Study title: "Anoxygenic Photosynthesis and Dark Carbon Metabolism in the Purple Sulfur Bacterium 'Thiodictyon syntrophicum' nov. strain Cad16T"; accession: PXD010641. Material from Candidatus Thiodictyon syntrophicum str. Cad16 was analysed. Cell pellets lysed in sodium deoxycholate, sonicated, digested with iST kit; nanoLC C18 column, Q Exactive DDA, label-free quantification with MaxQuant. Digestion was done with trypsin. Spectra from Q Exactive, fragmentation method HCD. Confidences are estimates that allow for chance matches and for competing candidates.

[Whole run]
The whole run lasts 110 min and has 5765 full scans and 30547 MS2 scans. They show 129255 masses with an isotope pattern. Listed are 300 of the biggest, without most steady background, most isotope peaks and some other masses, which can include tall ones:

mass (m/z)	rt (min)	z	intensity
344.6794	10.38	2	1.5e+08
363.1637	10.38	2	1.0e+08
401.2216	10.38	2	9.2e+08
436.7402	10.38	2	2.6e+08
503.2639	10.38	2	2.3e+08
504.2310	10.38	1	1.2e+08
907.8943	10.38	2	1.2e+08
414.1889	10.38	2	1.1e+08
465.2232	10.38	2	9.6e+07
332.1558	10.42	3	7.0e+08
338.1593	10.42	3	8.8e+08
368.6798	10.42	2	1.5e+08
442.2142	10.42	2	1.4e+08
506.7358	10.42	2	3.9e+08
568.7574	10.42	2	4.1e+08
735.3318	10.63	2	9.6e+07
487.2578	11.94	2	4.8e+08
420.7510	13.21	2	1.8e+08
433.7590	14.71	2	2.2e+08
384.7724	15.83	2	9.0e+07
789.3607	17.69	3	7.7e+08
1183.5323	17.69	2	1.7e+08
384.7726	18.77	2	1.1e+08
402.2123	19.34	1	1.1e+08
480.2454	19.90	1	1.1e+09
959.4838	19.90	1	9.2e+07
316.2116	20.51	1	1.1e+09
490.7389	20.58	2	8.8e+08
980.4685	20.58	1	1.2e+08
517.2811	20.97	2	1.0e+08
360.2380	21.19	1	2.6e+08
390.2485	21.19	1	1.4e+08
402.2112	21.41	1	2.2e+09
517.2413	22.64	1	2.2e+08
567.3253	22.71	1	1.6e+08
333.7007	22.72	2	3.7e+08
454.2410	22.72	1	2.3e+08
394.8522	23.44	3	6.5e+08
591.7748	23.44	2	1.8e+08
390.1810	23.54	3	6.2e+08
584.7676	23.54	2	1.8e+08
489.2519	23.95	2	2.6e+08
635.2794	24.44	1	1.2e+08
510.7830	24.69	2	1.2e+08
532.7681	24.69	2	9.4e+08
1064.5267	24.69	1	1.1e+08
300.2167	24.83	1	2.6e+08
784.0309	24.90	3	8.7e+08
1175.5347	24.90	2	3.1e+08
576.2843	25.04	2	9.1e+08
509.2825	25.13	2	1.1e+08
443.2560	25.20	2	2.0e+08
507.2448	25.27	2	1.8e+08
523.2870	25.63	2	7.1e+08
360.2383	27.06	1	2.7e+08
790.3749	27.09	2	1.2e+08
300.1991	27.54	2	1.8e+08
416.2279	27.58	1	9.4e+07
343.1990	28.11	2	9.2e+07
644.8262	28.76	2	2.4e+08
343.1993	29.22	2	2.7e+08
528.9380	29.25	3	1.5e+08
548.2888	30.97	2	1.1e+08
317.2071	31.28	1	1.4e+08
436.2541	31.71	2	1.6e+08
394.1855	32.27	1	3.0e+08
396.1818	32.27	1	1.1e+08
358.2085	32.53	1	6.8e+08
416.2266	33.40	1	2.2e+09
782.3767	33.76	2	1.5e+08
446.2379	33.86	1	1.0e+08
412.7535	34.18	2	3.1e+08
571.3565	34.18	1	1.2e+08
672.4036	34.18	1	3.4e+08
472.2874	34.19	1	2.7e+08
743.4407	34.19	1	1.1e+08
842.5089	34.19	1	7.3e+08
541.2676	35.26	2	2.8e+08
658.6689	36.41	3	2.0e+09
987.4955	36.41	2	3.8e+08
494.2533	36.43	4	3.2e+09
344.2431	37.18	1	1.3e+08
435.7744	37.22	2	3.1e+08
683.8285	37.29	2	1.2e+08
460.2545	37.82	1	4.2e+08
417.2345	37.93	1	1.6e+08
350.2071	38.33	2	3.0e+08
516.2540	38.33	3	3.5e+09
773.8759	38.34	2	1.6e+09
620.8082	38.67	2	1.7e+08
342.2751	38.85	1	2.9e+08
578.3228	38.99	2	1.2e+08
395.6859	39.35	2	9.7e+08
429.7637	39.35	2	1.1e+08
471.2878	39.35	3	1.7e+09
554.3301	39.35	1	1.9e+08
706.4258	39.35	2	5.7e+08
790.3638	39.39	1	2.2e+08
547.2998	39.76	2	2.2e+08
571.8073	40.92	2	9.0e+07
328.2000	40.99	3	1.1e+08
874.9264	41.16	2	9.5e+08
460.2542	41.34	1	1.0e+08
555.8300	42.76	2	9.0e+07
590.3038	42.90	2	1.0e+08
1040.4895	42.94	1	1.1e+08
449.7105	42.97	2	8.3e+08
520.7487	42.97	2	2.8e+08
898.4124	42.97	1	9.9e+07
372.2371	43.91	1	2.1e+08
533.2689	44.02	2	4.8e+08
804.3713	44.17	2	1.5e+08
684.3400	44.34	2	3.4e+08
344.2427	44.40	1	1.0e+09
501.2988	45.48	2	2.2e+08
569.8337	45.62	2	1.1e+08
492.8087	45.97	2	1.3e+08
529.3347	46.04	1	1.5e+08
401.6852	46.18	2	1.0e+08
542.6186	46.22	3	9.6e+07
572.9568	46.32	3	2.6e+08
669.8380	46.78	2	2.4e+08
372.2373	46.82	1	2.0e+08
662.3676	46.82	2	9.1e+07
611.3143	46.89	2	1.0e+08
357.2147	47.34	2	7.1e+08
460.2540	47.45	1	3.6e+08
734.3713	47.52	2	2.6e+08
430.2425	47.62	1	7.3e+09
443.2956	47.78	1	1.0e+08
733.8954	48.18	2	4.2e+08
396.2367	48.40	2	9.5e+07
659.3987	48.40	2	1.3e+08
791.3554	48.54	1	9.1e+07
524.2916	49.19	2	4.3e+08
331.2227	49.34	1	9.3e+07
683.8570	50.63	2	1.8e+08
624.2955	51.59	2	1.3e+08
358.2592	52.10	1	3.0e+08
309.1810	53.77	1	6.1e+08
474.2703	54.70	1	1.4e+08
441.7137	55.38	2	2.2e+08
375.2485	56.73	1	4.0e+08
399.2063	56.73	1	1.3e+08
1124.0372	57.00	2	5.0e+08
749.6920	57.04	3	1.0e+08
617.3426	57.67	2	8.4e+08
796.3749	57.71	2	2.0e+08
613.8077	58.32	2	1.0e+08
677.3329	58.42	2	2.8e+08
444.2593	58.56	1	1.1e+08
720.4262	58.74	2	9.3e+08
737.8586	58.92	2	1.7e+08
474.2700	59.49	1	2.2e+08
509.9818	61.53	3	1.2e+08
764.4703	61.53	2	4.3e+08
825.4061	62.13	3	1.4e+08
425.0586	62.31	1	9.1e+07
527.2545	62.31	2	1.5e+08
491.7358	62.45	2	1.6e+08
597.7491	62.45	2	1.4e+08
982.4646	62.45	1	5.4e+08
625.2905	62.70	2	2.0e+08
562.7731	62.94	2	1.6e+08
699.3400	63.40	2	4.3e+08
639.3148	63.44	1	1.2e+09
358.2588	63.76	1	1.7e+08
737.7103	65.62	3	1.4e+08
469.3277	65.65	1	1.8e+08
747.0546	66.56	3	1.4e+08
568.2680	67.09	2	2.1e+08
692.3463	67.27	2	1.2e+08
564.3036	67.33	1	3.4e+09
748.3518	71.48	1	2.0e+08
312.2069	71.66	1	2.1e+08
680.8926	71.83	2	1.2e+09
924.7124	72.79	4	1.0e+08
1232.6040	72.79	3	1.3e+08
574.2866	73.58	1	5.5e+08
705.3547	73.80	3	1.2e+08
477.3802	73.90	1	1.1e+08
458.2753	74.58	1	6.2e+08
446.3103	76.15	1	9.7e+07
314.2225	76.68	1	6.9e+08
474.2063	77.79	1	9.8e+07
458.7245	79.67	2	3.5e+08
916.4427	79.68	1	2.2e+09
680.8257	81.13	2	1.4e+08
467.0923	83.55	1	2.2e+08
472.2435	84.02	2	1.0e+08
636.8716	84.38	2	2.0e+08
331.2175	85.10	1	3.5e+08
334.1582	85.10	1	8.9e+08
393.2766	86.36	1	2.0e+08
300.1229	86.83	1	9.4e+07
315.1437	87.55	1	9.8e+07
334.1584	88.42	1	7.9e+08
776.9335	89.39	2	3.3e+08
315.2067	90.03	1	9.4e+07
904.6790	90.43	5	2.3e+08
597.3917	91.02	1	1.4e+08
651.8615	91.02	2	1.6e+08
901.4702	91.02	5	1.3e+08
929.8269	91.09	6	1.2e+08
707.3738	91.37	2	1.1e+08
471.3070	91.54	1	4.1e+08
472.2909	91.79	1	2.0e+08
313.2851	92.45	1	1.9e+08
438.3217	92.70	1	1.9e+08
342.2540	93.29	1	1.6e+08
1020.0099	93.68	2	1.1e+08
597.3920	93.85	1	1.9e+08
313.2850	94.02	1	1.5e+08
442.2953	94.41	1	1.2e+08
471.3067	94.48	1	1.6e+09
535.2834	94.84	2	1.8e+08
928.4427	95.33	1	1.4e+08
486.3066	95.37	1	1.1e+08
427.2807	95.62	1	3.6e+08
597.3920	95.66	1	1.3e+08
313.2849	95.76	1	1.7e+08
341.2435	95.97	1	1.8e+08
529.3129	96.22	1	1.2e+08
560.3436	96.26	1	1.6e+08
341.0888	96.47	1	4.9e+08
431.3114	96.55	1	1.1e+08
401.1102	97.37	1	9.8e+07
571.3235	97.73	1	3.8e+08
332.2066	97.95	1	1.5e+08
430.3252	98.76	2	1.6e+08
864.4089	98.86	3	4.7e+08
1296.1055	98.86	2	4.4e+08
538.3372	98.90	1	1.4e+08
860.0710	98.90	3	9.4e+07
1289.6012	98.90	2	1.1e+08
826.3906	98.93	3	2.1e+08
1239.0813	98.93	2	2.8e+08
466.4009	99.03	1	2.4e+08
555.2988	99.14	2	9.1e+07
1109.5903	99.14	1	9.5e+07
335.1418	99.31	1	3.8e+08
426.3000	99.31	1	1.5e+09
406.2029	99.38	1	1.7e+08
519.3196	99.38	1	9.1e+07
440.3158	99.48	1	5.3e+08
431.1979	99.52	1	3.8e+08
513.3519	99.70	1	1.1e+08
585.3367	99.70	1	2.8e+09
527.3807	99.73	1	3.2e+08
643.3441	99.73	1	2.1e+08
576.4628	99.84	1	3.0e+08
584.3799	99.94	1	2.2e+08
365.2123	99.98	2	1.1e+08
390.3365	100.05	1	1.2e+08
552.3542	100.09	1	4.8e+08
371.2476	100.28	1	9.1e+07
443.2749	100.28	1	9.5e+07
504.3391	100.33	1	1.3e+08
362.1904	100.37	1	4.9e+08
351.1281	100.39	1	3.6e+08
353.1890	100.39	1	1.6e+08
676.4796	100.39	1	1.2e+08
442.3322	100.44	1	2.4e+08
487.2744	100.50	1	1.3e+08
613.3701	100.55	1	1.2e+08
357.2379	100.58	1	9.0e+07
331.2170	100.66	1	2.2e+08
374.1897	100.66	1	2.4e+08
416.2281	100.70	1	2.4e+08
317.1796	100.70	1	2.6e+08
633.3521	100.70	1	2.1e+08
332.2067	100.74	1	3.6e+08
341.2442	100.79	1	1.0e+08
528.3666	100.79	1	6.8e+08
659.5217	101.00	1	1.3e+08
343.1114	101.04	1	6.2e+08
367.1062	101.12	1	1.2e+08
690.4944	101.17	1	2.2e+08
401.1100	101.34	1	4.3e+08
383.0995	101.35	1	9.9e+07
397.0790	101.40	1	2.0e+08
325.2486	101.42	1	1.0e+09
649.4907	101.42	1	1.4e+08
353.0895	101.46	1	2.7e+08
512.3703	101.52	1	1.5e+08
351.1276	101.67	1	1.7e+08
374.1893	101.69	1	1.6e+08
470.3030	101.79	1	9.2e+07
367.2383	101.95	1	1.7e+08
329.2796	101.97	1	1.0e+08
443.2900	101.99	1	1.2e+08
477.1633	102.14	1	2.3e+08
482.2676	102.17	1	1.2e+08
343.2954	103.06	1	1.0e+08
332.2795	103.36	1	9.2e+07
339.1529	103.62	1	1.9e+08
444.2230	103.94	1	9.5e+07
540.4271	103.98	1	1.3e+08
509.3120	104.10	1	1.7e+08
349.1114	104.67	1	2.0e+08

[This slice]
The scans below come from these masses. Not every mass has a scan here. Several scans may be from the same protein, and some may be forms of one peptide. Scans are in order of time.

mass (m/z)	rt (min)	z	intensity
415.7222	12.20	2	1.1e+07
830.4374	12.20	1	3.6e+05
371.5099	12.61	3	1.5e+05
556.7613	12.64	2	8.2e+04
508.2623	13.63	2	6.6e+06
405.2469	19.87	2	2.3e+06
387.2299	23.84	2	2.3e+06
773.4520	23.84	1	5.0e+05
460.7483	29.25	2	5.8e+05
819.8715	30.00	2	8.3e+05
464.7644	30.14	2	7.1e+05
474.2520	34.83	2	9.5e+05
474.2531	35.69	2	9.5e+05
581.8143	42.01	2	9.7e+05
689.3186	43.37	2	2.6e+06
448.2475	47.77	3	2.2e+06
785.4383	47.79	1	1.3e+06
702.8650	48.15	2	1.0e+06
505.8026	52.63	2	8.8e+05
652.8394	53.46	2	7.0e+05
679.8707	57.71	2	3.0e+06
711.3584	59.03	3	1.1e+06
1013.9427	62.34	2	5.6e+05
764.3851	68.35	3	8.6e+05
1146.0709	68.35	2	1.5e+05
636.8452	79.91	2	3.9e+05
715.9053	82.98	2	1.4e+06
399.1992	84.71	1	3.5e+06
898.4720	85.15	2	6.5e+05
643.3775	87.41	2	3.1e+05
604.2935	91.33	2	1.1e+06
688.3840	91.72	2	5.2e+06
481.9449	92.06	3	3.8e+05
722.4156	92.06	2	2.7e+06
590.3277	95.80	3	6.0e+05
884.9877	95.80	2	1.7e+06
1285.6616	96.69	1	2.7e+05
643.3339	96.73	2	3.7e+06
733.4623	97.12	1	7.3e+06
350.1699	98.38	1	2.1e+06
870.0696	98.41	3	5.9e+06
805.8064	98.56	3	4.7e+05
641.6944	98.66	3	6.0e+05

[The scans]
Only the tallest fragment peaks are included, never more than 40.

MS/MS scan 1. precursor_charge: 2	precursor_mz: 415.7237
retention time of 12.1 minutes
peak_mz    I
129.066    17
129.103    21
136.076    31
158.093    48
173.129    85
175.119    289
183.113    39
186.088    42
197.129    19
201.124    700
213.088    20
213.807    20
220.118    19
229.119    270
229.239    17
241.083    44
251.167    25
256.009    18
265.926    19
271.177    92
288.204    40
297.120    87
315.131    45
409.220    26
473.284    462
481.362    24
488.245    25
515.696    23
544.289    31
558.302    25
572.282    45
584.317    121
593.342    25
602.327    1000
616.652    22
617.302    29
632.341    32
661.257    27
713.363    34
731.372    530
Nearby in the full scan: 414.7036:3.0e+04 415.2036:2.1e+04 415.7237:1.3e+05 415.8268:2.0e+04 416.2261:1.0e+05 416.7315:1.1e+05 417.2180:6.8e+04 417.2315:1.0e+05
Shortlist:
- VEEGQLR	0.99
Protein: Uncharacterized protein (THSYN_11805, A0A2K8U7L7, Candidatus Thiodictyon)
Labelled peaks: y1-NH3 158.093, y1 175.119, int(GQ) 186.088, a2 201.124, b2 229.119, y2-NH3 271.177, y2 288.204, int(EGQ-H2O) 297.120, int(EGQ) 315.131, y4 473.284, y5-H2O 584.317, y5 602.327, y6-H2O 713.363, y6 731.372

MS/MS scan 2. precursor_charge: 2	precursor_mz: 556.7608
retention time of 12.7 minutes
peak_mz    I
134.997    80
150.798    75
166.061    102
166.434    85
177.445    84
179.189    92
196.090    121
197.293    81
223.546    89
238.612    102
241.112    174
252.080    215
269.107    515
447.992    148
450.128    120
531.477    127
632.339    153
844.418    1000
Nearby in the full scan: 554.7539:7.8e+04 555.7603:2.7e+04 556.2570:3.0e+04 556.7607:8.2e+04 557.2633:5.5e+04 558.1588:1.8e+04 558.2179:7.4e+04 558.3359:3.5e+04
Shortlist:
- MHPDQESLR	0.90
Protein: Ubiquinone/menaquinone biosynthesis C-methyltransferase UbiE (ubiE, A0A2K8U2F9, Candidatus Thiodictyon)
Labelled peaks: a2 241.112, b2 269.107, y5 632.339, y7 844.418

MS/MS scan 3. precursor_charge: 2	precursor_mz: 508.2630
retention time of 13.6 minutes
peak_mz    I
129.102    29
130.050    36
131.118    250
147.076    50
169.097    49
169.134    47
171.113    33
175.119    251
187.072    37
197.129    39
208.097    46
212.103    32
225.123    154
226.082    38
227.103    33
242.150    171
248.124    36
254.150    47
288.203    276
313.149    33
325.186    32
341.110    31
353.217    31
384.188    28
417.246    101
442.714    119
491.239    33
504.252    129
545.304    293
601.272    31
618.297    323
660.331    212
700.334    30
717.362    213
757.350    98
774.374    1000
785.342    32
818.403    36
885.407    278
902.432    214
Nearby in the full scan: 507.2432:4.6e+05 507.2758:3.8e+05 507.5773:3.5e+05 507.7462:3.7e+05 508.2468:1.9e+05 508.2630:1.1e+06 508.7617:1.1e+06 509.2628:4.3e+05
Shortlist:
- IQNDQELR	0.99
Protein: Uncharacterized protein (THSYN_28130, A0A2K8UFV0, Candidatus Thiodictyon)
Labelled peaks: y1 175.119, b2-NH3 225.123, b2 242.150, y2 288.203, y3 417.246, y7-H2O^2 442.714, y4 545.304, y5 660.331, y6-NH3 757.350, y6 774.374, y7-NH3 885.407, y7 902.432

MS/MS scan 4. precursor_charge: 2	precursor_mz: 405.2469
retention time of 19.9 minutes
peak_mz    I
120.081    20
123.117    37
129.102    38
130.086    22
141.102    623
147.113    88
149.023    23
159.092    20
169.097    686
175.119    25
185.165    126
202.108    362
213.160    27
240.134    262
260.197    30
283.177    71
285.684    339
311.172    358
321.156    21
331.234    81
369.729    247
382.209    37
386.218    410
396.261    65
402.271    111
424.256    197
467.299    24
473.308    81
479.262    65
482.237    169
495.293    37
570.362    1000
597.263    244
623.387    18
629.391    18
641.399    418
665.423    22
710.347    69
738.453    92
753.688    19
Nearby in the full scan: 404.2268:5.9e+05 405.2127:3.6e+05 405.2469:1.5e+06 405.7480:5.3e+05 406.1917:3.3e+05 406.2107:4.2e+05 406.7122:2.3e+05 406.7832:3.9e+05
Shortlist:
- APAPAAALK	0.99
Protein: Uncharacterized protein (THSYN_11805, A0A2K8U7L7, Candidatus Thiodictyon)
Labelled peaks: y1-H2O 129.102, y1-NH3 130.086, a2 141.102, y1 147.113, b2 169.097, b3 240.134, y2 260.197, y6^2 285.684, int(APAA) 311.172, y3 331.234, y8^2 369.729, y4 402.271, int(PAAAL) 424.256, y5 473.308, b6 479.262, y6 570.362, y7 641.399, y8 738.453

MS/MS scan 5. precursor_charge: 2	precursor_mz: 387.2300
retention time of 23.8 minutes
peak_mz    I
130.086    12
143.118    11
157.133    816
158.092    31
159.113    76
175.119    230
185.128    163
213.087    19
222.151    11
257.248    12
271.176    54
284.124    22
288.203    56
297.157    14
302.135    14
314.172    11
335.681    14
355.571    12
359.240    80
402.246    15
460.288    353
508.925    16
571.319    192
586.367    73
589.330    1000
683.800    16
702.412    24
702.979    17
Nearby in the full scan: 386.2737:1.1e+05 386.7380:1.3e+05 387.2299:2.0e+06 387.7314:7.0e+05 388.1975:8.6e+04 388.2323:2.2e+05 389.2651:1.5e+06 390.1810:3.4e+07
Shortlist:
- AIETALR	0.95
Protein: Uncharacterized protein (THSYN_28130, A0A2K8UFV0, Candidatus Thiodictyon)
Labelled peaks: a2 157.133, y1-NH3 158.092, y1 175.119, b2 185.128, y2-NH3 271.176, int(ETA-H2O) 284.124, y2 288.203, int(ETA) 302.135, b3 314.172, y3 359.240, y4 460.288, y5-H2O 571.319, y5 589.330, y6 702.412

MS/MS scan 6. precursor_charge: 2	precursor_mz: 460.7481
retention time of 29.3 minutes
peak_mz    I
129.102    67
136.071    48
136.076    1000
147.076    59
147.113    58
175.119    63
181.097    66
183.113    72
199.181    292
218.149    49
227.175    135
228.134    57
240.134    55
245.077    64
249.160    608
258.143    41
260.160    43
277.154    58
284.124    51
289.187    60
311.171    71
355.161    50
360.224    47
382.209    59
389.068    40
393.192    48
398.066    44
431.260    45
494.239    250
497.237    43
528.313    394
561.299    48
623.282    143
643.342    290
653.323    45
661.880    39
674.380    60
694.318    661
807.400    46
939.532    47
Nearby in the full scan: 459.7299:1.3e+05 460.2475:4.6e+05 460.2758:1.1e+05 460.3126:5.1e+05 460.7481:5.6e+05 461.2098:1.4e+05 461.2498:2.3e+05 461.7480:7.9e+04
Shortlist:
- LLAETSMR	0.99
Protein: Alpha/beta hydrolase (THSYN_18020, A0A2K8UAQ1, Candidatus Thiodictyon)
Labelled peaks: y1 175.119, a2 199.181, b2 227.175, y3 393.192, y4 494.239, y5 623.282, y6 694.318, y7 807.400

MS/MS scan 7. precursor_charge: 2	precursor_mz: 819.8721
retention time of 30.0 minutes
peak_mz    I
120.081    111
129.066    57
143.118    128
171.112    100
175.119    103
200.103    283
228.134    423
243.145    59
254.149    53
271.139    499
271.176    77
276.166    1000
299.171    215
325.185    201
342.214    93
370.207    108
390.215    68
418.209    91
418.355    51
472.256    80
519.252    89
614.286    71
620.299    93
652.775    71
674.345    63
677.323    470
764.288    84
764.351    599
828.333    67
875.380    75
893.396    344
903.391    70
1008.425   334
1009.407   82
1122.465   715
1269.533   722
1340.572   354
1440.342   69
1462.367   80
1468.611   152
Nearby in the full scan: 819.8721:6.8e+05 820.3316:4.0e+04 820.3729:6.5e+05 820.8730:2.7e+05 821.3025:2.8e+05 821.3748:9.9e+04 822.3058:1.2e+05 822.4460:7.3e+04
Shortlist:
- VAGAAFNDESGTAGDTR	0.99
Protein: PKD domain-containing protein (THSYN_19695, A0A2K8UBI9, Candidatus Thiodictyon)
Labelled peaks: immonium F 120.081, int(AG) 129.066, a2 143.118, b2 171.112, y1 175.119, int(AGA) 200.103, b3 228.134, int(AGAA) 271.139, a4 271.176, y2 276.166, b4 299.171, a5 342.214, b5 370.207, y5 519.252, b7-NH3 614.286, y6 620.299, y7 677.323, y8 764.351, b9 875.380, y9 893.396, y10 1008.425, y11 1122.465, y12 1269.533, y13 1340.572

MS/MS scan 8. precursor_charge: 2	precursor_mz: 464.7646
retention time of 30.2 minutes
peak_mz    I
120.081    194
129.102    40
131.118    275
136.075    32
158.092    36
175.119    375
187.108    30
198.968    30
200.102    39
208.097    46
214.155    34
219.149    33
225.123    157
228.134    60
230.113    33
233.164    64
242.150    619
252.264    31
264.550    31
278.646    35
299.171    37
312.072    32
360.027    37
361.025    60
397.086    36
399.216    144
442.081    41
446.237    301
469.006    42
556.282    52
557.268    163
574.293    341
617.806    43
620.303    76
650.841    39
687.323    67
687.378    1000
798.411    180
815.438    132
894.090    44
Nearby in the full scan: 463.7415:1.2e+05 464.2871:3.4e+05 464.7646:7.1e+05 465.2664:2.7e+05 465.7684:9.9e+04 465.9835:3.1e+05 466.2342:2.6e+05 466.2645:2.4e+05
Shortlist:
- IQIQGVDR	0.99
Protein: UDP-N-acetylglucosamine 1-carboxyvinyltransferase (murA, A0A2K8U2R0, Candidatus Thiodictyon)
Labelled peaks: y1-NH3 158.092, y1 175.119, a2 214.155, b2-NH3 225.123, b2 242.150, y5-H2O^2 278.646, int(IQG) 299.171, y7-H2O^2 399.216, y4 446.237, y5-H2O 556.282, y5-NH3 557.268, y5 574.293, y6 687.378, y7-NH3 798.411, y7 815.438

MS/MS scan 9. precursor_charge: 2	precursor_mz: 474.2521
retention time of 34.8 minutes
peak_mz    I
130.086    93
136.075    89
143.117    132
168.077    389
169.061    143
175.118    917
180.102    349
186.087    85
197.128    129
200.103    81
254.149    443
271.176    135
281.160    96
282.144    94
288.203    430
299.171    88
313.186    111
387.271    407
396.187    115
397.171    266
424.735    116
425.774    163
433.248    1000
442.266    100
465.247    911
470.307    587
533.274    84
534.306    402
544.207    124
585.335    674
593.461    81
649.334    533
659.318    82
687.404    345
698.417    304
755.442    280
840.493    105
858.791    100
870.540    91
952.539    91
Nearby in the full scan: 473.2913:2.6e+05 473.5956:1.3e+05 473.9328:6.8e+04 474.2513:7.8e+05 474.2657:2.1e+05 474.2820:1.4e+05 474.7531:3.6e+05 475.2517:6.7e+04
Shortlist:
- QGIDM[+15.9949]VIR	0.99
Protein: Large ribosomal subunit protein bL28 (rpmB, A0A2K8UC65, Candidatus Thiodictyon)
Labelled peaks: b2-H2O 168.077, b2-NH3 169.061, y1 175.118, b2 186.087, a3 271.176, b3-H2O 281.160, b3-NH3 282.144, y2 288.203, b3 299.171, y3 387.271, b4-H2O 396.187, b4-NH3 397.171, prec-H2O^2 465.247, y4-CH4SO 470.307, y4 534.306, b5-NH3 544.207, y5-CH4SO 585.335, y5 649.334, y6-CH4SO 698.417, y7-CH4SO 755.442

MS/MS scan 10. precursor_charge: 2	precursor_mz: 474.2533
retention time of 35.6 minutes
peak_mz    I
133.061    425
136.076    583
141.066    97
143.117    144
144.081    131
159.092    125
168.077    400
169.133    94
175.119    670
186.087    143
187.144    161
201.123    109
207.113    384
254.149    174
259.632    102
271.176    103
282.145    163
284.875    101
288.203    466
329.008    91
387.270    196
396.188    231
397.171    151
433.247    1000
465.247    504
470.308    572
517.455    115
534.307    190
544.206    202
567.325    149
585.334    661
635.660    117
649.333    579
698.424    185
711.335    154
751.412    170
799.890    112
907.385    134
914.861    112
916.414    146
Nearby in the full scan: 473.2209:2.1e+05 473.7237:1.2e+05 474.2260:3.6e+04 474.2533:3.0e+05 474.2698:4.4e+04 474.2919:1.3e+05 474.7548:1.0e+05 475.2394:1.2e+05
Same precursor as scan 9. The peaks in common include scan 9's b2, y1, y2, y3, y4 and y5.
Shortlist:
- QGIDM[+15.9949]VIR	0.99
Protein: Large ribosomal subunit protein bL28 (rpmB, A0A2K8UC65, Candidatus Thiodictyon)
Labelled peaks: b2-H2O 168.077, y1 175.119, b2 186.087, a3 271.176, b3-NH3 282.145, y2 288.203, y3 387.270, b4-H2O 396.188, b4-NH3 397.171, prec-H2O^2 465.247, y4-CH4SO 470.308, y4 534.307, b5-NH3 544.206, y5-CH4SO 585.334, y5 649.333

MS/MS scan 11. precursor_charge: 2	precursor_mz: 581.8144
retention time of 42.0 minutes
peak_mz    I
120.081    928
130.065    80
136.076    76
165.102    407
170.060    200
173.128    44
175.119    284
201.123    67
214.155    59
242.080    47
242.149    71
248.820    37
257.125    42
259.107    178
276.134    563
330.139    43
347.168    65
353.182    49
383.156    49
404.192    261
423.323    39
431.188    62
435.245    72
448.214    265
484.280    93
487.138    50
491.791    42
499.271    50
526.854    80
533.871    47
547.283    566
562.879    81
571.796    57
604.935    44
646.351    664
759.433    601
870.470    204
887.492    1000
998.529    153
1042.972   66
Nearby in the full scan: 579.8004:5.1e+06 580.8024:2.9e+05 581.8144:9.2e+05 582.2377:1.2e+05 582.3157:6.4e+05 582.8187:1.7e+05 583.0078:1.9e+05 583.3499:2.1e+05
Shortlist:
- FQQLVVTGDR	0.99
Protein: Aromatic hydrocarbon degradation protein (THSYN_17325, A0A2K8UBX4, Candidatus Thiodictyon)
Labelled peaks: immonium F 120.081, int(VT-CO) 173.128, y1 175.119, int(VT) 201.123, int(QL-CO) 214.155, int(QL) 242.149, int(QQ) 257.125, b2-NH3 259.107, b2 276.134, y3-NH3 330.139, y3 347.168, b3 404.192, y4-NH3 431.188, y8-H2O^2 435.245, y4 448.214, b4-H2O 499.271, y5 547.283, y6 646.351, y7 759.433, y8-NH3 870.470, y8 887.492, y9-NH3 998.529

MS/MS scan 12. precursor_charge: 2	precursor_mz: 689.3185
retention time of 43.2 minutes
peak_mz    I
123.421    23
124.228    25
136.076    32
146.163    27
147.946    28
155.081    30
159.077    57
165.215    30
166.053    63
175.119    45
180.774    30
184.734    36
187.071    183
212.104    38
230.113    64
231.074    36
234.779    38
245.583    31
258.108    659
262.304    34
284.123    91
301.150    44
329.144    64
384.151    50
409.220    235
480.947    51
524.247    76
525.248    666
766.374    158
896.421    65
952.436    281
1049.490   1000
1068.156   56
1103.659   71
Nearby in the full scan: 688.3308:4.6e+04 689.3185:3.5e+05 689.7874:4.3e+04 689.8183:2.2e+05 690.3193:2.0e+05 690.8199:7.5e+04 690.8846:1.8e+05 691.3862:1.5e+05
Shortlist:
- ADAAPGELEDAYR	0.99
Protein: Uncharacterized protein (THSYN_28130, A0A2K8UFV0, Candidatus Thiodictyon)
Labelled peaks: immonium Y 136.076, int(PG) 155.081, a2 159.077, y1 175.119, b2 187.071, a3 230.113, b3 258.108, int(PGE) 284.123, a4 301.150, b4 329.144, y3 409.220, y4 524.247, y9^2 525.248, y6 766.374, y8 952.436, y9 1049.490

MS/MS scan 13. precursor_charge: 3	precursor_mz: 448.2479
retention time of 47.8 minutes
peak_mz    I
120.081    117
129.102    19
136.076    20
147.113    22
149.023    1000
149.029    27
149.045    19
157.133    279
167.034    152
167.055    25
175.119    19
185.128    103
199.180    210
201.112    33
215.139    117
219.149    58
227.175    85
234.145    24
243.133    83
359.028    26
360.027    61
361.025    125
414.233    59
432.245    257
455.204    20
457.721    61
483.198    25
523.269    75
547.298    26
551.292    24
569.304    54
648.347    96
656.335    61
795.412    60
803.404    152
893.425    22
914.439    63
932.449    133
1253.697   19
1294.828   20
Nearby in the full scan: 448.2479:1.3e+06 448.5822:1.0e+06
Shortlist:
- ALILEFSHPTSK	0.90
Protein: Ubiquinone/menaquinone biosynthesis C-methyltransferase UbiE (ubiE, A0A2K8U2F9, Candidatus Thiodictyon)
Labelled peaks: immonium F 120.081, y1-H2O 129.102, y1 147.113, a2 157.133, b2 185.128, y2 234.145, y4-H2O 414.233, y4 432.245, y8-H2O^2 457.721, y9^2 523.269, y5-H2O 551.292, y5 569.304, y6 656.335, y7 803.404, y8-H2O 914.439, y8 932.449, y11-H2O 1253.697

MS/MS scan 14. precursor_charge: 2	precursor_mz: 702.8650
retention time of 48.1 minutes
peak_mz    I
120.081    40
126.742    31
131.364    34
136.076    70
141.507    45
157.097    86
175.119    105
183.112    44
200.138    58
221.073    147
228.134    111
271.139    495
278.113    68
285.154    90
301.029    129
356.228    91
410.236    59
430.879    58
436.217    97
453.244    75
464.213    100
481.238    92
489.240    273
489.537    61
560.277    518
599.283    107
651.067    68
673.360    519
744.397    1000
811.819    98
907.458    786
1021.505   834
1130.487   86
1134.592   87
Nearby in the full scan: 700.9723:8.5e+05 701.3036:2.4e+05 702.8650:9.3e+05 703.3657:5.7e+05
Shortlist:
- VGNLNYALANAER	0.99
Protein: Ubiquinone/menaquinone biosynthesis C-methyltransferase UbiE (ubiE, A0A2K8U2F9, Candidatus Thiodictyon)
Labelled peaks: immonium Y 136.076, b2 157.097, y1 175.119, int(NL-CO) 200.138, int(NL) 228.134, b3 271.139, int(NY) 278.113, int(GNL) 285.154, b5-NH3 481.238, y4 489.240, y5 560.277, y6 673.360, y7 744.397, y8 907.458, y9 1021.505, y10 1134.592

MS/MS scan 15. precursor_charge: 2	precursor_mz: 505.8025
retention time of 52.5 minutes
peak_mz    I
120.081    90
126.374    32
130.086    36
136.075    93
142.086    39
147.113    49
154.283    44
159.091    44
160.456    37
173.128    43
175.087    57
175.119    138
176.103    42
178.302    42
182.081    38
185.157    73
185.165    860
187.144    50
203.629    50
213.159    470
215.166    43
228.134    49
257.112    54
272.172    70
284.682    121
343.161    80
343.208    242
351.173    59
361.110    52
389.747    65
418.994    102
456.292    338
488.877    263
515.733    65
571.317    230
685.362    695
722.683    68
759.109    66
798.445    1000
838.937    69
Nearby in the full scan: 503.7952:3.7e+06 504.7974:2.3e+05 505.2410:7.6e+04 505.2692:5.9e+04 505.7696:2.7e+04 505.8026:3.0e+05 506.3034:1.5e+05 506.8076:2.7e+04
Shortlist:
- LVLNDIAPR	0.99
Protein: Alpha/beta hydrolase (THSYN_18020, A0A2K8UAQ1, Candidatus Thiodictyon)
Labelled peaks: y1 175.119, a2 185.165, b2 213.159, int(LN) 228.134, y2 272.172, int(LND) 343.161, y3 343.208, y4 456.292, y5 571.317, y6 685.362, y7 798.445

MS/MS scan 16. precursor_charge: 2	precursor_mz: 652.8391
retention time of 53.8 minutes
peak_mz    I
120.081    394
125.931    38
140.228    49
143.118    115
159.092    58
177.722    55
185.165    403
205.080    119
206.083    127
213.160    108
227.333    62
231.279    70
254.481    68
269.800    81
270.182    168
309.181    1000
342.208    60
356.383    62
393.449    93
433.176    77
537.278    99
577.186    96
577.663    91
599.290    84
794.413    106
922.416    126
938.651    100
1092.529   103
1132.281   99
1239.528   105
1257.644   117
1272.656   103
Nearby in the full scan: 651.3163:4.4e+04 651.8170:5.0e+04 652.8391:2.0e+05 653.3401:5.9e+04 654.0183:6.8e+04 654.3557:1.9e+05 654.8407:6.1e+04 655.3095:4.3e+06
Shortlist:
- VLGIDM[+15.9949]GAM[+15.9949]PLR	0.90
Protein: Ubiquinone biosynthesis O-methyltransferase (ubiG, A0A2K8U9Z5, Candidatus Thiodictyon)
Labelled peaks: a2 185.165, b2 213.160, b3 270.182, int(GIDM[+15.9949]) 433.176, y8 922.416, y10 1092.529

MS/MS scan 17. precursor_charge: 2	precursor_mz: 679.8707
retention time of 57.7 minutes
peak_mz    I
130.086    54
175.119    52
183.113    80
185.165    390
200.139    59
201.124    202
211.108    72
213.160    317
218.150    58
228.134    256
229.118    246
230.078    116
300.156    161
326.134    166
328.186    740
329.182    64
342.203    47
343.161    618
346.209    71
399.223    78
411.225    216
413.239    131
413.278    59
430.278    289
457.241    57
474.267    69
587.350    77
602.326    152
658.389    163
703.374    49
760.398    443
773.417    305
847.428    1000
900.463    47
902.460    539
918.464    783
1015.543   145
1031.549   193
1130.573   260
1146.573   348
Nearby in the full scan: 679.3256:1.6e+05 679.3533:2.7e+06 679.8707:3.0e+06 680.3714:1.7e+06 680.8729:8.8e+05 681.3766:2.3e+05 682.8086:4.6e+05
Shortlist:
- VLDLASGTGDLAAR	0.99
Protein: Ubiquinone/menaquinone biosynthesis C-methyltransferase UbiE (ubiE, A0A2K8U2F9, Candidatus Thiodictyon)
Labelled peaks: y1 175.119, a2 185.165, int(LD-CO) 201.124, b2 213.160, int(LD) 229.118, int(DLA) 300.156, b3 328.186, int(LASG) 329.182, int(LDL) 342.203, int(LDLA) 413.239, y4 430.278, y6 602.326, y7 703.374, y8 760.398, y9 847.428, y10 918.464, y11 1031.549, y12 1146.573
Probably mixed in: LNDLEDALQQAK/2 at m/z 679.35, with y2 218.150, b2 228.134, b3 343.161, y3 346.209, y4 474.267, y5 587.350, y6 658.389, y7 773.417, y8 902.460, y9 1015.543, y10 1130.573

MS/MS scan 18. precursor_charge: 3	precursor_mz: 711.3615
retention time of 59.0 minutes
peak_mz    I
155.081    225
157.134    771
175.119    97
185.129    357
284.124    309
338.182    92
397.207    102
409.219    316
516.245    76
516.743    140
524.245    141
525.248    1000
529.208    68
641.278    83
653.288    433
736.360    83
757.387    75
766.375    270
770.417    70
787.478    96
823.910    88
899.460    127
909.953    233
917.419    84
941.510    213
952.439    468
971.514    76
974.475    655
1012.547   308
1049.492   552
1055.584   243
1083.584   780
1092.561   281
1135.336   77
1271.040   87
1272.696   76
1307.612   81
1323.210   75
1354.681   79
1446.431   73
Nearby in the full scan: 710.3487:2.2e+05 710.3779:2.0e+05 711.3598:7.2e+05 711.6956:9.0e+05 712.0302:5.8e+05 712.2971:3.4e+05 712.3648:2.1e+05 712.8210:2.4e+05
Compared with scan 12, the neutral mass is about 754.44 Da heavier. The peaks in common include that scan's y1, y3, y4, y6, y8, y9 and y9^2. Shifted by that mass: that scan's b2 to 941.510 (b9 here), b3 to 1012.547 (b10 here), b4 to 1083.584 (b11 here).
Shortlist:
- AIETALRADAAPGELEDAYR	0.99
Protein: Uncharacterized protein (THSYN_28130, A0A2K8UFV0, Candidatus Thiodictyon)
Labelled peaks: int(PG) 155.081, a2 157.134, y1 175.119, b2 185.129, int(PGE) 284.124, y2 338.182, b4-H2O 397.207, y3 409.219, y9-H2O^2 516.245, y4 524.245, y9^2 525.248, int(PGELED) 641.278, y5 653.288, y6 766.375, y15^2 823.910, y17^2 909.953, b9 941.510, y8 952.439, y18^2 974.475, b10 1012.547, y9 1049.492, a11 1055.584, b11 1083.584

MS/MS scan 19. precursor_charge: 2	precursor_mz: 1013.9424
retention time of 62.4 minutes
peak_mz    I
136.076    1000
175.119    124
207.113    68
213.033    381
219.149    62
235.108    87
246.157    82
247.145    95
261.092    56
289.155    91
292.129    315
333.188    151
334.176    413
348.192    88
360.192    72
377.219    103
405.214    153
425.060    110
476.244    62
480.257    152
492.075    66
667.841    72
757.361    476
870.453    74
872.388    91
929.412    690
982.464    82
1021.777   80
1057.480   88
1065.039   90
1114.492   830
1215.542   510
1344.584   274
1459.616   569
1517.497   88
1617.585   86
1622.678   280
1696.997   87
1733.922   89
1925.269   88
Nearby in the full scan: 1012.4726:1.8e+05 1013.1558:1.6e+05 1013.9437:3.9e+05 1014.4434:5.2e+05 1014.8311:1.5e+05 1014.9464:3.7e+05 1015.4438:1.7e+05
Shortlist:
- LGYAYDETGQGDNYFSAR	0.99
Protein: Aromatic hydrocarbon degradation protein (THSYN_17325, A0A2K8UBX4, Candidatus Thiodictyon)
Labelled peaks: immonium Y 136.076, y1 175.119, int(YA-CO) 207.113, int(YA) 235.108, y2 246.157, int(GYA) 292.129, y3 333.188, b3 334.176, a4 377.219, b4 405.214, y4 480.257, y6 757.361, y7 872.388, y8 929.412, y9 1057.480, y10 1114.492, y11 1215.542, y12 1344.584, y13 1459.616, y14 1622.678

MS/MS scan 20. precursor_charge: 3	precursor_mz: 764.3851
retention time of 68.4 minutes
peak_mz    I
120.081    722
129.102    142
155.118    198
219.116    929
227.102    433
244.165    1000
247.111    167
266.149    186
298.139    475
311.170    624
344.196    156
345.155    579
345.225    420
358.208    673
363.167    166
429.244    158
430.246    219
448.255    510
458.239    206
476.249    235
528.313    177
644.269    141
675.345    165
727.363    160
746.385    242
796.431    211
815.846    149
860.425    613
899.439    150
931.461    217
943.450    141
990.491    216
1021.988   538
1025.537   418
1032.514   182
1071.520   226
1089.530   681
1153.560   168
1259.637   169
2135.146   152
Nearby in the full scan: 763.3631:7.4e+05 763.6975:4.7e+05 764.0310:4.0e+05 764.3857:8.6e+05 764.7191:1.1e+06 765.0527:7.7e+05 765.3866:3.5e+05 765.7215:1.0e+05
Shortlist:
- AGFSLPEASTAGIGTANAM[+15.9949]VANPK	0.99
Protein: Aromatic hydrocarbon degradation protein (THSYN_17325, A0A2K8UBX4, Candidatus Thiodictyon)
Labelled peaks: immonium F 120.081, y1-H2O 129.102, int(M[+15.9949]V-CO) 219.116, int(PE) 227.102, y2 244.165, int(M[+15.9949]V) 247.111, int(PEA) 298.139, b4-H2O 345.155, y3 358.208, b4 363.167, y4 429.244, a5 448.255, b5-H2O 458.239, b5 476.249, y5 528.313, y6 675.345, y7 746.385, y8-CH4SO 796.431, b9 860.425, y19-H2O^2 899.439, y9 931.461, b10-H2O 943.450, y11-CH4SO 1025.537, b11 1032.514, b12-H2O 1071.520, b12 1089.530, b14 1259.637

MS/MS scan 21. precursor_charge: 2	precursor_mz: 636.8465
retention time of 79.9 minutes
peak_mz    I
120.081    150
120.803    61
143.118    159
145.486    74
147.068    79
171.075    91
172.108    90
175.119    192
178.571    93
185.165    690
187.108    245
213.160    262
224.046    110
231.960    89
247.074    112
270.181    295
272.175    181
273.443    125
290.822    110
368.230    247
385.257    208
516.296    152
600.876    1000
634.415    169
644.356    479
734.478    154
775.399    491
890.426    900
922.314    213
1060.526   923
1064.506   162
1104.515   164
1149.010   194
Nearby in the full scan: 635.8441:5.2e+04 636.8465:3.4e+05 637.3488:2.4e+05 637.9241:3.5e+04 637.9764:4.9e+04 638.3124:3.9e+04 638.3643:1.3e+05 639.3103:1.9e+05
Against scan 16, this peptide measures about 31.99 Da lighter. Recurring here: that scan's b2 and b3. Shifted by that mass: that scan's y8 to 890.426, y10 to 1060.526.
Shortlist:
- VLGIDMGAMPLR	0.99
Protein: Ubiquinone biosynthesis O-methyltransferase (ubiG, A0A2K8U9Z5, Candidatus Thiodictyon)
Labelled peaks: y1 175.119, a2 185.165, b2 213.160, int(DM) 247.074, b3 270.181, y3-NH3 368.230, y3 385.257, y4 516.296, y6 644.356, y7 775.399, y8 890.426, y10 1060.526

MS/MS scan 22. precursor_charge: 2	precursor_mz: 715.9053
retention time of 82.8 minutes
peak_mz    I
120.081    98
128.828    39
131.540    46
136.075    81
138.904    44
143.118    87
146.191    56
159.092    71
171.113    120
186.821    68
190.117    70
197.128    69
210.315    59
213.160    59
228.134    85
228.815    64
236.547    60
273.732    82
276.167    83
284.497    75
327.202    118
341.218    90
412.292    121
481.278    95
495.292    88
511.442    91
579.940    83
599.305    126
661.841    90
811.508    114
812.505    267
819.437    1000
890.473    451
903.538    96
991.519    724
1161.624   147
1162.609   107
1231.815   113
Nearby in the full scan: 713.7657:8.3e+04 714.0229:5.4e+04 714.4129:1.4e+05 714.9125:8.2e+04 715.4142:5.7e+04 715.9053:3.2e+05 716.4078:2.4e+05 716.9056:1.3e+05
Shortlist:
- VGLGLTAPFGLETR	0.90
Protein: Aromatic hydrocarbon degradation protein (THSYN_17325, A0A2K8UBX4, Candidatus Thiodictyon)
Labelled peaks: immonium F 120.081, int(GL-CO) 143.118, int(GL) 171.113, int(GLG) 228.134, y2 276.167, b4 327.202, int(GLGL) 341.218, y7 819.437, y8 890.473, y9 991.519, y11 1161.624

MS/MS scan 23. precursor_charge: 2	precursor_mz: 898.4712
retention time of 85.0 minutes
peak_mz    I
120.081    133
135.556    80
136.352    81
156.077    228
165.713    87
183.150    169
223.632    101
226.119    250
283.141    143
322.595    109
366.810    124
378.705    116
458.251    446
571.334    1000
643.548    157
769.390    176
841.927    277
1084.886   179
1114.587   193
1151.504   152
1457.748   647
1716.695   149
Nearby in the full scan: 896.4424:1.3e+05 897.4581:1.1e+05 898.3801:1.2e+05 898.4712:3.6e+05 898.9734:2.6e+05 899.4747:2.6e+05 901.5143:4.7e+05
Shortlist:
- LPQGQSASLDLDLPWR	0.90
Protein: Aromatic hydrocarbon degradation protein (THSYN_17325, A0A2K8UBX4, Candidatus Thiodictyon)
Labelled peaks: a2 183.150, int(PQ) 226.119, int(PQG) 283.141, y3 458.251, y4 571.334, b8 769.390, y15^2 841.927, y9 1114.587, y13 1457.748

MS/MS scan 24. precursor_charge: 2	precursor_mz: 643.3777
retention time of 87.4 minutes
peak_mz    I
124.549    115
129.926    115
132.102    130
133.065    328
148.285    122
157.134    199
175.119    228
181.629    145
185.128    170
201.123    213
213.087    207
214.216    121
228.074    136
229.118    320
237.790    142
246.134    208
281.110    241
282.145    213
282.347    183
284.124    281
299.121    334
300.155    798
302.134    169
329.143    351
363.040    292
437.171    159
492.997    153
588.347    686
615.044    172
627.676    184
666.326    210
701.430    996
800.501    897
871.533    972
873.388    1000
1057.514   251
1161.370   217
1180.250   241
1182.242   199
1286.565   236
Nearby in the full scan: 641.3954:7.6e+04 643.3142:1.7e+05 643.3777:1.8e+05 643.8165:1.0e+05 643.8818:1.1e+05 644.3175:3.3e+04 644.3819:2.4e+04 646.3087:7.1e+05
Shortlist:
- ETALAVIAQLTR	0.99
Protein: Peptide methionine sulfoxide reductase MsrA (msrA, A0A2K8UFY8, Candidatus Thiodictyon)
Labelled peaks: y1 175.119, b2-H2O 213.087, b3-H2O 284.124, b3 302.134, y5 588.347, y6 701.430, y7 800.501, y8 871.533

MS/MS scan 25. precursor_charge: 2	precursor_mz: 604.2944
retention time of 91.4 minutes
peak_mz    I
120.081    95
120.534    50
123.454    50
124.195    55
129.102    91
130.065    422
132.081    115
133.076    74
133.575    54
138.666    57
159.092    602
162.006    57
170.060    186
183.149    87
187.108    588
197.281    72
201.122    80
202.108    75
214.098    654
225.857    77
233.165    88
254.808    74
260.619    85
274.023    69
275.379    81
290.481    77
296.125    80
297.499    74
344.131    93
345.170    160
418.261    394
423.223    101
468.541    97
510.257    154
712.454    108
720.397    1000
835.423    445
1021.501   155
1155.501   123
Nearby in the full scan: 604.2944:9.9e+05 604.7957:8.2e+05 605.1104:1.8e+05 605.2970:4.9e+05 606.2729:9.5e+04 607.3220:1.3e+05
Shortlist:
- WWDPLSEFK	0.99
Protein: Ubiquinone biosynthesis O-methyltransferase (ubiG, A0A2K8U9Z5, Candidatus Thiodictyon)
Labelled peaks: immonium F 120.081, y1-H2O 129.102, immonium W 159.092, a2 345.170, y3 423.223, y4 510.257, y6 720.397, y7 835.423, y8 1021.501

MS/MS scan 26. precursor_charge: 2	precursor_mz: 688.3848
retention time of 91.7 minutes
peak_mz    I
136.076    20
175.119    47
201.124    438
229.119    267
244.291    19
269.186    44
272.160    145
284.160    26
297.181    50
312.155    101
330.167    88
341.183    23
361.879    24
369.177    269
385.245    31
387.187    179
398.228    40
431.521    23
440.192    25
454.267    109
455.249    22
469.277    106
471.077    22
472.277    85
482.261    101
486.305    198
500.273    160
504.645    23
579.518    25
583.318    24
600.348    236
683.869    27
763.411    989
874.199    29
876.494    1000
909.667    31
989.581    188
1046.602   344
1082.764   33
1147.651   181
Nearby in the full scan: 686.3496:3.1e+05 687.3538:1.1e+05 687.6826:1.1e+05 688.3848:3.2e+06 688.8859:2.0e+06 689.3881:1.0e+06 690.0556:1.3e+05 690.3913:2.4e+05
Shortlist:
- DLTGLIYNPLTR	0.99
Protein: Ubiquinone biosynthesis O-methyltransferase (ubiG, A0A2K8U9Z5, Candidatus Thiodictyon)
Labelled peaks: immonium Y 136.076, y1 175.119, a2 201.124, b2 229.119, int(LTG) 272.160, b3-H2O 312.155, b3 330.167, b4-H2O 369.177, int(LTGL) 385.245, b4 387.187, y4-NH3 469.277, a5 472.277, b5-H2O 482.261, y4 486.305, b5 500.273, y5-NH3 583.318, y5 600.348, y6 763.411, y7 876.494, y8 989.581, y9 1046.602, y10 1147.651

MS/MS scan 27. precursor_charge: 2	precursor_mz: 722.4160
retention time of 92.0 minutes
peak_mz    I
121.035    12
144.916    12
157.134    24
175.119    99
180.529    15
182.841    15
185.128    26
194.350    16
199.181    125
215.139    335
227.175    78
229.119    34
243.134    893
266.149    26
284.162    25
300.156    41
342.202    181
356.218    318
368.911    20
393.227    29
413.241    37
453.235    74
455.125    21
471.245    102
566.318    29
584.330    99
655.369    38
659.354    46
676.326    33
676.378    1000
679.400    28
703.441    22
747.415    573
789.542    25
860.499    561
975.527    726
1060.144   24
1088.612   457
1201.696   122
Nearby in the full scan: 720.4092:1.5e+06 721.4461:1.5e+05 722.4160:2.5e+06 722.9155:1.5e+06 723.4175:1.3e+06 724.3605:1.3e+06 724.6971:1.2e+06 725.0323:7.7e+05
Shortlist:
- LEILDLAPSVAFR	0.99
Protein: Aromatic hydrocarbon degradation protein (THSYN_17325, A0A2K8UBX4, Candidatus Thiodictyon)
Labelled peaks: int(LA-CO) 157.134, y1 175.119, int(LA) 185.128, int(IL-CO) 199.181, a2 215.139, int(IL) 227.175, int(LD) 229.119, b2 243.134, int(PSV-H2O) 266.149, int(PSV) 284.162, int(DLA) 300.156, int(ILD) 342.202, b3 356.218, y3 393.227, int(LDLA) 413.241, int(EILD) 471.245, b5-H2O 566.318, b5 584.330, y6-NH3 659.354, y6 676.378, b6-H2O 679.400, y7 747.415, y8 860.499, y9 975.527, y10 1088.612, y11 1201.696

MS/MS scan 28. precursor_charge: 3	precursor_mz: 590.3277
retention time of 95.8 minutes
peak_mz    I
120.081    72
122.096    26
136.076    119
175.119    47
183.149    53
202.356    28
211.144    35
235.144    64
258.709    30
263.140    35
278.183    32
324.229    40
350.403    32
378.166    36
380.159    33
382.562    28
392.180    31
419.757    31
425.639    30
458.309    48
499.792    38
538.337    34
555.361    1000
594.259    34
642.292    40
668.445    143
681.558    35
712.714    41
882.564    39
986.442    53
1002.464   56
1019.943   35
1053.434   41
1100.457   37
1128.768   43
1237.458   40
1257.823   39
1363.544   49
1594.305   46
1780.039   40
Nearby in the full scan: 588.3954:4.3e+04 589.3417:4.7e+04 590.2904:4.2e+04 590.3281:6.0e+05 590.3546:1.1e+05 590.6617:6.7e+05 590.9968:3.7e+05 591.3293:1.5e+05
Shortlist:
- VYDLYSFNVLPILGR	0.99
Protein: Ubiquinone/menaquinone biosynthesis C-methyltransferase UbiE (ubiE, A0A2K8U2F9, Candidatus Thiodictyon)
Labelled peaks: immonium F 120.081, immonium Y 136.076, y1 175.119, int(LP-CO) 183.149, int(LP) 211.144, a2 235.144, b2 263.140, y5^2 278.183, int(LPI) 324.229, b3 378.166, int(YDL) 392.180, y4 458.309, y5-NH3 538.337, y5 555.361, y6 668.445, b8 1002.464

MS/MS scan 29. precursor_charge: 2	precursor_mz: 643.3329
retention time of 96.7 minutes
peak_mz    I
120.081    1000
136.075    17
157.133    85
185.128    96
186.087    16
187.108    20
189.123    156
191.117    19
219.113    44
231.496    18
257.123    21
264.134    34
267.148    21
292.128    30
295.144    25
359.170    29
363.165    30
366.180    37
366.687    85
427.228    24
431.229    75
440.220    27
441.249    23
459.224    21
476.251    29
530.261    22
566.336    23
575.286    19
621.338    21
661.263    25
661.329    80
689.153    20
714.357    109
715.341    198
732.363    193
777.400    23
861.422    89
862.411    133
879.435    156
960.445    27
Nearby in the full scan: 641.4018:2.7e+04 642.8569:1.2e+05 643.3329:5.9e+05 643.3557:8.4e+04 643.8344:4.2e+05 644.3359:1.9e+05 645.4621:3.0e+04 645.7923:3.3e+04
Shortlist:
- QYAIANAFFALG	0.99
Protein: Uncharacterized protein (THSYN_28130, A0A2K8UFV0, Candidatus Thiodictyon)
Labelled peaks: immonium F 120.081, immonium Y 136.075, int(AI-CO) 157.133, int(AI) 185.128, int(AN) 186.087, y2 189.123, int(AF-CO) 191.117, int(AF) 219.113, int(ANA) 257.123, a2 264.134, int(FF-CO) 267.148, b2 292.128, int(FF) 295.144, b3 363.165, int(AFF) 366.180, b4-NH3 459.224, b4 476.251, b5-NH3 530.261, b6 661.329, b7-H2O 714.357, b7-NH3 715.341, b7 732.363, b8-H2O 861.422, b8-NH3 862.411, b8 879.435

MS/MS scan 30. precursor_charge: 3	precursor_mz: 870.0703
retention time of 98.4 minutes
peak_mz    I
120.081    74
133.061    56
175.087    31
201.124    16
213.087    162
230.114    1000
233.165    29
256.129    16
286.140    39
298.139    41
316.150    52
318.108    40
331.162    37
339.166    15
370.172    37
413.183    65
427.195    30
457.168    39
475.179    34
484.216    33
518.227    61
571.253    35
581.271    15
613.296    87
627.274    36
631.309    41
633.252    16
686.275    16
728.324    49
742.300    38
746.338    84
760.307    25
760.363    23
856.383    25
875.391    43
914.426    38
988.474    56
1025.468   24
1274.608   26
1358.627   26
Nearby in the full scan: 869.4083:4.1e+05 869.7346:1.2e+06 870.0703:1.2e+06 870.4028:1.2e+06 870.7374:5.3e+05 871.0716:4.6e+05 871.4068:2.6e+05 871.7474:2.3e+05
Shortlist: none found

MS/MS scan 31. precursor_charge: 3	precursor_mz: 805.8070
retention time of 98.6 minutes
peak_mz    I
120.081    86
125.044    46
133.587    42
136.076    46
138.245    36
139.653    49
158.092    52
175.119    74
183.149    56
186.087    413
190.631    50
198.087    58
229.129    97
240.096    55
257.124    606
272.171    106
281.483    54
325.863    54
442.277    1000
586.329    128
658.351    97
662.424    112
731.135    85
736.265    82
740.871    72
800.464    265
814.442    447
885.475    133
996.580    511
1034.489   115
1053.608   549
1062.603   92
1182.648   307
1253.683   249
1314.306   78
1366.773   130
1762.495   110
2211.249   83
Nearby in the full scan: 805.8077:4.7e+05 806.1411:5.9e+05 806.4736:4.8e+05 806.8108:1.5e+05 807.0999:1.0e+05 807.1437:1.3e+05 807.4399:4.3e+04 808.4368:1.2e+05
Shortlist:
- NAALPILAATLLAEGPVTLTNVPR	0.90
Protein: UDP-N-acetylglucosamine 1-carboxyvinyltransferase (murA, A0A2K8U2R0, Candidatus Thiodictyon)
Labelled peaks: a2 158.092, y1 175.119, b2 186.087, a3 229.129, b3-NH3 240.096, b3 257.124, y2 272.171, y5 586.329, y7 800.464, y9 996.580, y10 1053.608, y11 1182.648, y12 1253.683, y13 1366.773

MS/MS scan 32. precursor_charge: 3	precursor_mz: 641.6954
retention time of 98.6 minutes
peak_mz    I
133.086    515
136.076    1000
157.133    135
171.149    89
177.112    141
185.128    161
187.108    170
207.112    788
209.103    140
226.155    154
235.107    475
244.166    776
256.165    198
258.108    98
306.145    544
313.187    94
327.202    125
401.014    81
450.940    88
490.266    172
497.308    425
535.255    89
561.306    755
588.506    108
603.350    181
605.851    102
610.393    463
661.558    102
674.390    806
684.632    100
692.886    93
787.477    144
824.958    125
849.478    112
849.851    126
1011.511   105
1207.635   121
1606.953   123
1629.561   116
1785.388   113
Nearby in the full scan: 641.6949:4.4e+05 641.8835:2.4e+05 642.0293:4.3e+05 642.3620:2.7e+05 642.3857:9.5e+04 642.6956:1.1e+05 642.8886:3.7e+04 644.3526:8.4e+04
Shortlist:
- AYALAILGAEYLLGM[+15.9949]LPK	0.99
Protein: Ubiquinone biosynthesis O-methyltransferase (ubiG, A0A2K8U9Z5, Candidatus Thiodictyon)
Labelled peaks: immonium Y 136.076, int(AL-CO) 157.133, int(AL) 185.128, a2 207.112, y2-H2O 226.155, b2 235.107, y2 244.166, int(ALA) 256.165, int(GAE) 258.108, b3 306.145, b5 490.266, y5-CH4SO 497.308, y5 561.306, b6 603.350, y6-CH4SO 610.393, y6 674.390, y7 787.477, y11 1207.635

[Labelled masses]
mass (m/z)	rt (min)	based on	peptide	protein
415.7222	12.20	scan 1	VEEGQLR	Uncharacterized protein (A0A2K8U7L7)
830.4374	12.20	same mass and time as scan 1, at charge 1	VEEGQLR	Uncharacterized protein (A0A2K8U7L7)
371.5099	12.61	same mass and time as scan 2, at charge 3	MHPDQESLR	ubiE
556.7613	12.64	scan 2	MHPDQESLR	ubiE
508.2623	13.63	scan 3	IQNDQELR	Uncharacterized protein (A0A2K8UFV0)
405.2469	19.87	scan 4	APAPAAALK	Uncharacterized protein (A0A2K8U7L7)
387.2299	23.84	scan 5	AIETALR	Uncharacterized protein (A0A2K8UFV0)
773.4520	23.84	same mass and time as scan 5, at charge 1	AIETALR	Uncharacterized protein (A0A2K8UFV0)
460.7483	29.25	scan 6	LLAETSMR	Alpha/beta hydrolase (A0A2K8UAQ1)
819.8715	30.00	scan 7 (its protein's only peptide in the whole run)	VAGAAFNDESGTAGDTR	PKD domain-containing protein (A0A2K8UBI9) (rests on one peptide)
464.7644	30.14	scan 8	IQIQGVDR	murA
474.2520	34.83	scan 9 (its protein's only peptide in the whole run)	QGIDM[+15.9949]VIR	rpmB (rests on one peptide)
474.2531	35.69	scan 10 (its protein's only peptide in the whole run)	QGIDM[+15.9949]VIR	rpmB (rests on one peptide)
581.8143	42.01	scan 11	FQQLVVTGDR	Aromatic hydrocarbon degradation protein (A0A2K8UBX4)
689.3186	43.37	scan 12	ADAAPGELEDAYR	Uncharacterized protein (A0A2K8UFV0)
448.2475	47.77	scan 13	ALILEFSHPTSK	ubiE
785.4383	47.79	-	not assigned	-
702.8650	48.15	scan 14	VGNLNYALANAER	ubiE
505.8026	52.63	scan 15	LVLNDIAPR	Alpha/beta hydrolase (A0A2K8UAQ1)
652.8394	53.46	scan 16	VLGIDM[+15.9949]GAM[+15.9949]PLR	ubiG
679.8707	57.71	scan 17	VLDLASGTGDLAAR	ubiE
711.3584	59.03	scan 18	AIETALRADAAPGELEDAYR	Uncharacterized protein (A0A2K8UFV0)
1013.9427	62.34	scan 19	LGYAYDETGQGDNYFSAR	Aromatic hydrocarbon degradation protein (A0A2K8UBX4)
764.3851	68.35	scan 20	AGFSLPEASTAGIGTANAM[+15.9949]VANPK	Aromatic hydrocarbon degradation protein (A0A2K8UBX4)
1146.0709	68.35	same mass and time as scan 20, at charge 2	AGFSLPEASTAGIGTANAM[+15.9949]VANPK	Aromatic hydrocarbon degradation protein (A0A2K8UBX4)
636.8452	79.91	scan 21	VLGIDMGAMPLR	ubiG
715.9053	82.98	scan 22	VGLGLTAPFGLETR	Aromatic hydrocarbon degradation protein (A0A2K8UBX4)
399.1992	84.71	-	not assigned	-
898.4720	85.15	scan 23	LPQGQSASLDLDLPWR	Aromatic hydrocarbon degradation protein (A0A2K8UBX4)
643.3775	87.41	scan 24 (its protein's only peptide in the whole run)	ETALAVIAQLTR	msrA (rests on one peptide)
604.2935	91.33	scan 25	WWDPLSEFK	ubiG
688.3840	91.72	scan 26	DLTGLIYNPLTR	ubiG
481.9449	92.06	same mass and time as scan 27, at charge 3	LEILDLAPSVAFR	Aromatic hydrocarbon degradation protein (A0A2K8UBX4)
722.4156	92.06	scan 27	LEILDLAPSVAFR	Aromatic hydrocarbon degradation protein (A0A2K8UBX4)
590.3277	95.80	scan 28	VYDLYSFNVLPILGR	ubiE
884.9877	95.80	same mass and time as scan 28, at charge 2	VYDLYSFNVLPILGR	ubiE
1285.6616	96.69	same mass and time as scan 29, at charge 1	QYAIANAFFALG	Uncharacterized protein (A0A2K8UFV0)
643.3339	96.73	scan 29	QYAIANAFFALG	Uncharacterized protein (A0A2K8UFV0)
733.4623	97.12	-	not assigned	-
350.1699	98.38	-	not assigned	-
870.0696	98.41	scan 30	not assigned	-
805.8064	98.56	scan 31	NAALPILAATLLAEGPVTLTNVPR	murA
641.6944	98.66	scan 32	AYALAILGAEYLLGM[+15.9949]LPK	ubiG

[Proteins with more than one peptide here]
- Scans 1 and 4: 2 peptides of Uncharacterized protein (THSYN_11805, A0A2K8U7L7, Candidatus Thiodictyon). These scans cover residues 33-39 and 47-55 of its 62 residues.
- Scans 2, 13, 14, 17 and 28: 5 peptides of Ubiquinone/menaquinone biosynthesis C-methyltransferase UbiE (ubiE, A0A2K8U2F9, Candidatus Thiodictyon). These scans cover residues 65-78, 112-124, 164-175, 180-194 and 212-220 of its 249 residues.
- Scans 3, 5, 12, 18 and 29: 5 peptides of Uncharacterized protein (THSYN_28130, A0A2K8UFV0, Candidatus Thiodictyon). These scans cover residues 4-11, 45-64 and 142-153 of its 153 residues.
- Scans 6 and 15: 2 peptides of Alpha/beta hydrolase (THSYN_18020, A0A2K8UAQ1, Candidatus Thiodictyon). These scans cover residues 125-133 and 179-186 of its 279 residues.
- Scans 8 and 31: 2 peptides of UDP-N-acetylglucosamine 1-carboxyvinyltransferase (murA, A0A2K8U2R0, Candidatus Thiodictyon). These scans cover residues 23-46 and 214-221 of its 428 residues.
- Scans 11, 19, 20, 22, 23 and 27: 6 peptides of Aromatic hydrocarbon degradation protein (THSYN_17325, A0A2K8UBX4, Candidatus Thiodictyon). These scans cover residues 30-53, 118-131, 168-180, 259-274, 301-310 and 344-361 of its 435 residues.
- Scans 16, 21, 25, 26 and 32: 4 peptides of Ubiquinone biosynthesis O-methyltransferase (ubiG, A0A2K8U9Z5, Candidatus Thiodictyon). These scans cover residues 29-37, 82-93, 167-184 and 211-222 of its 243 residues.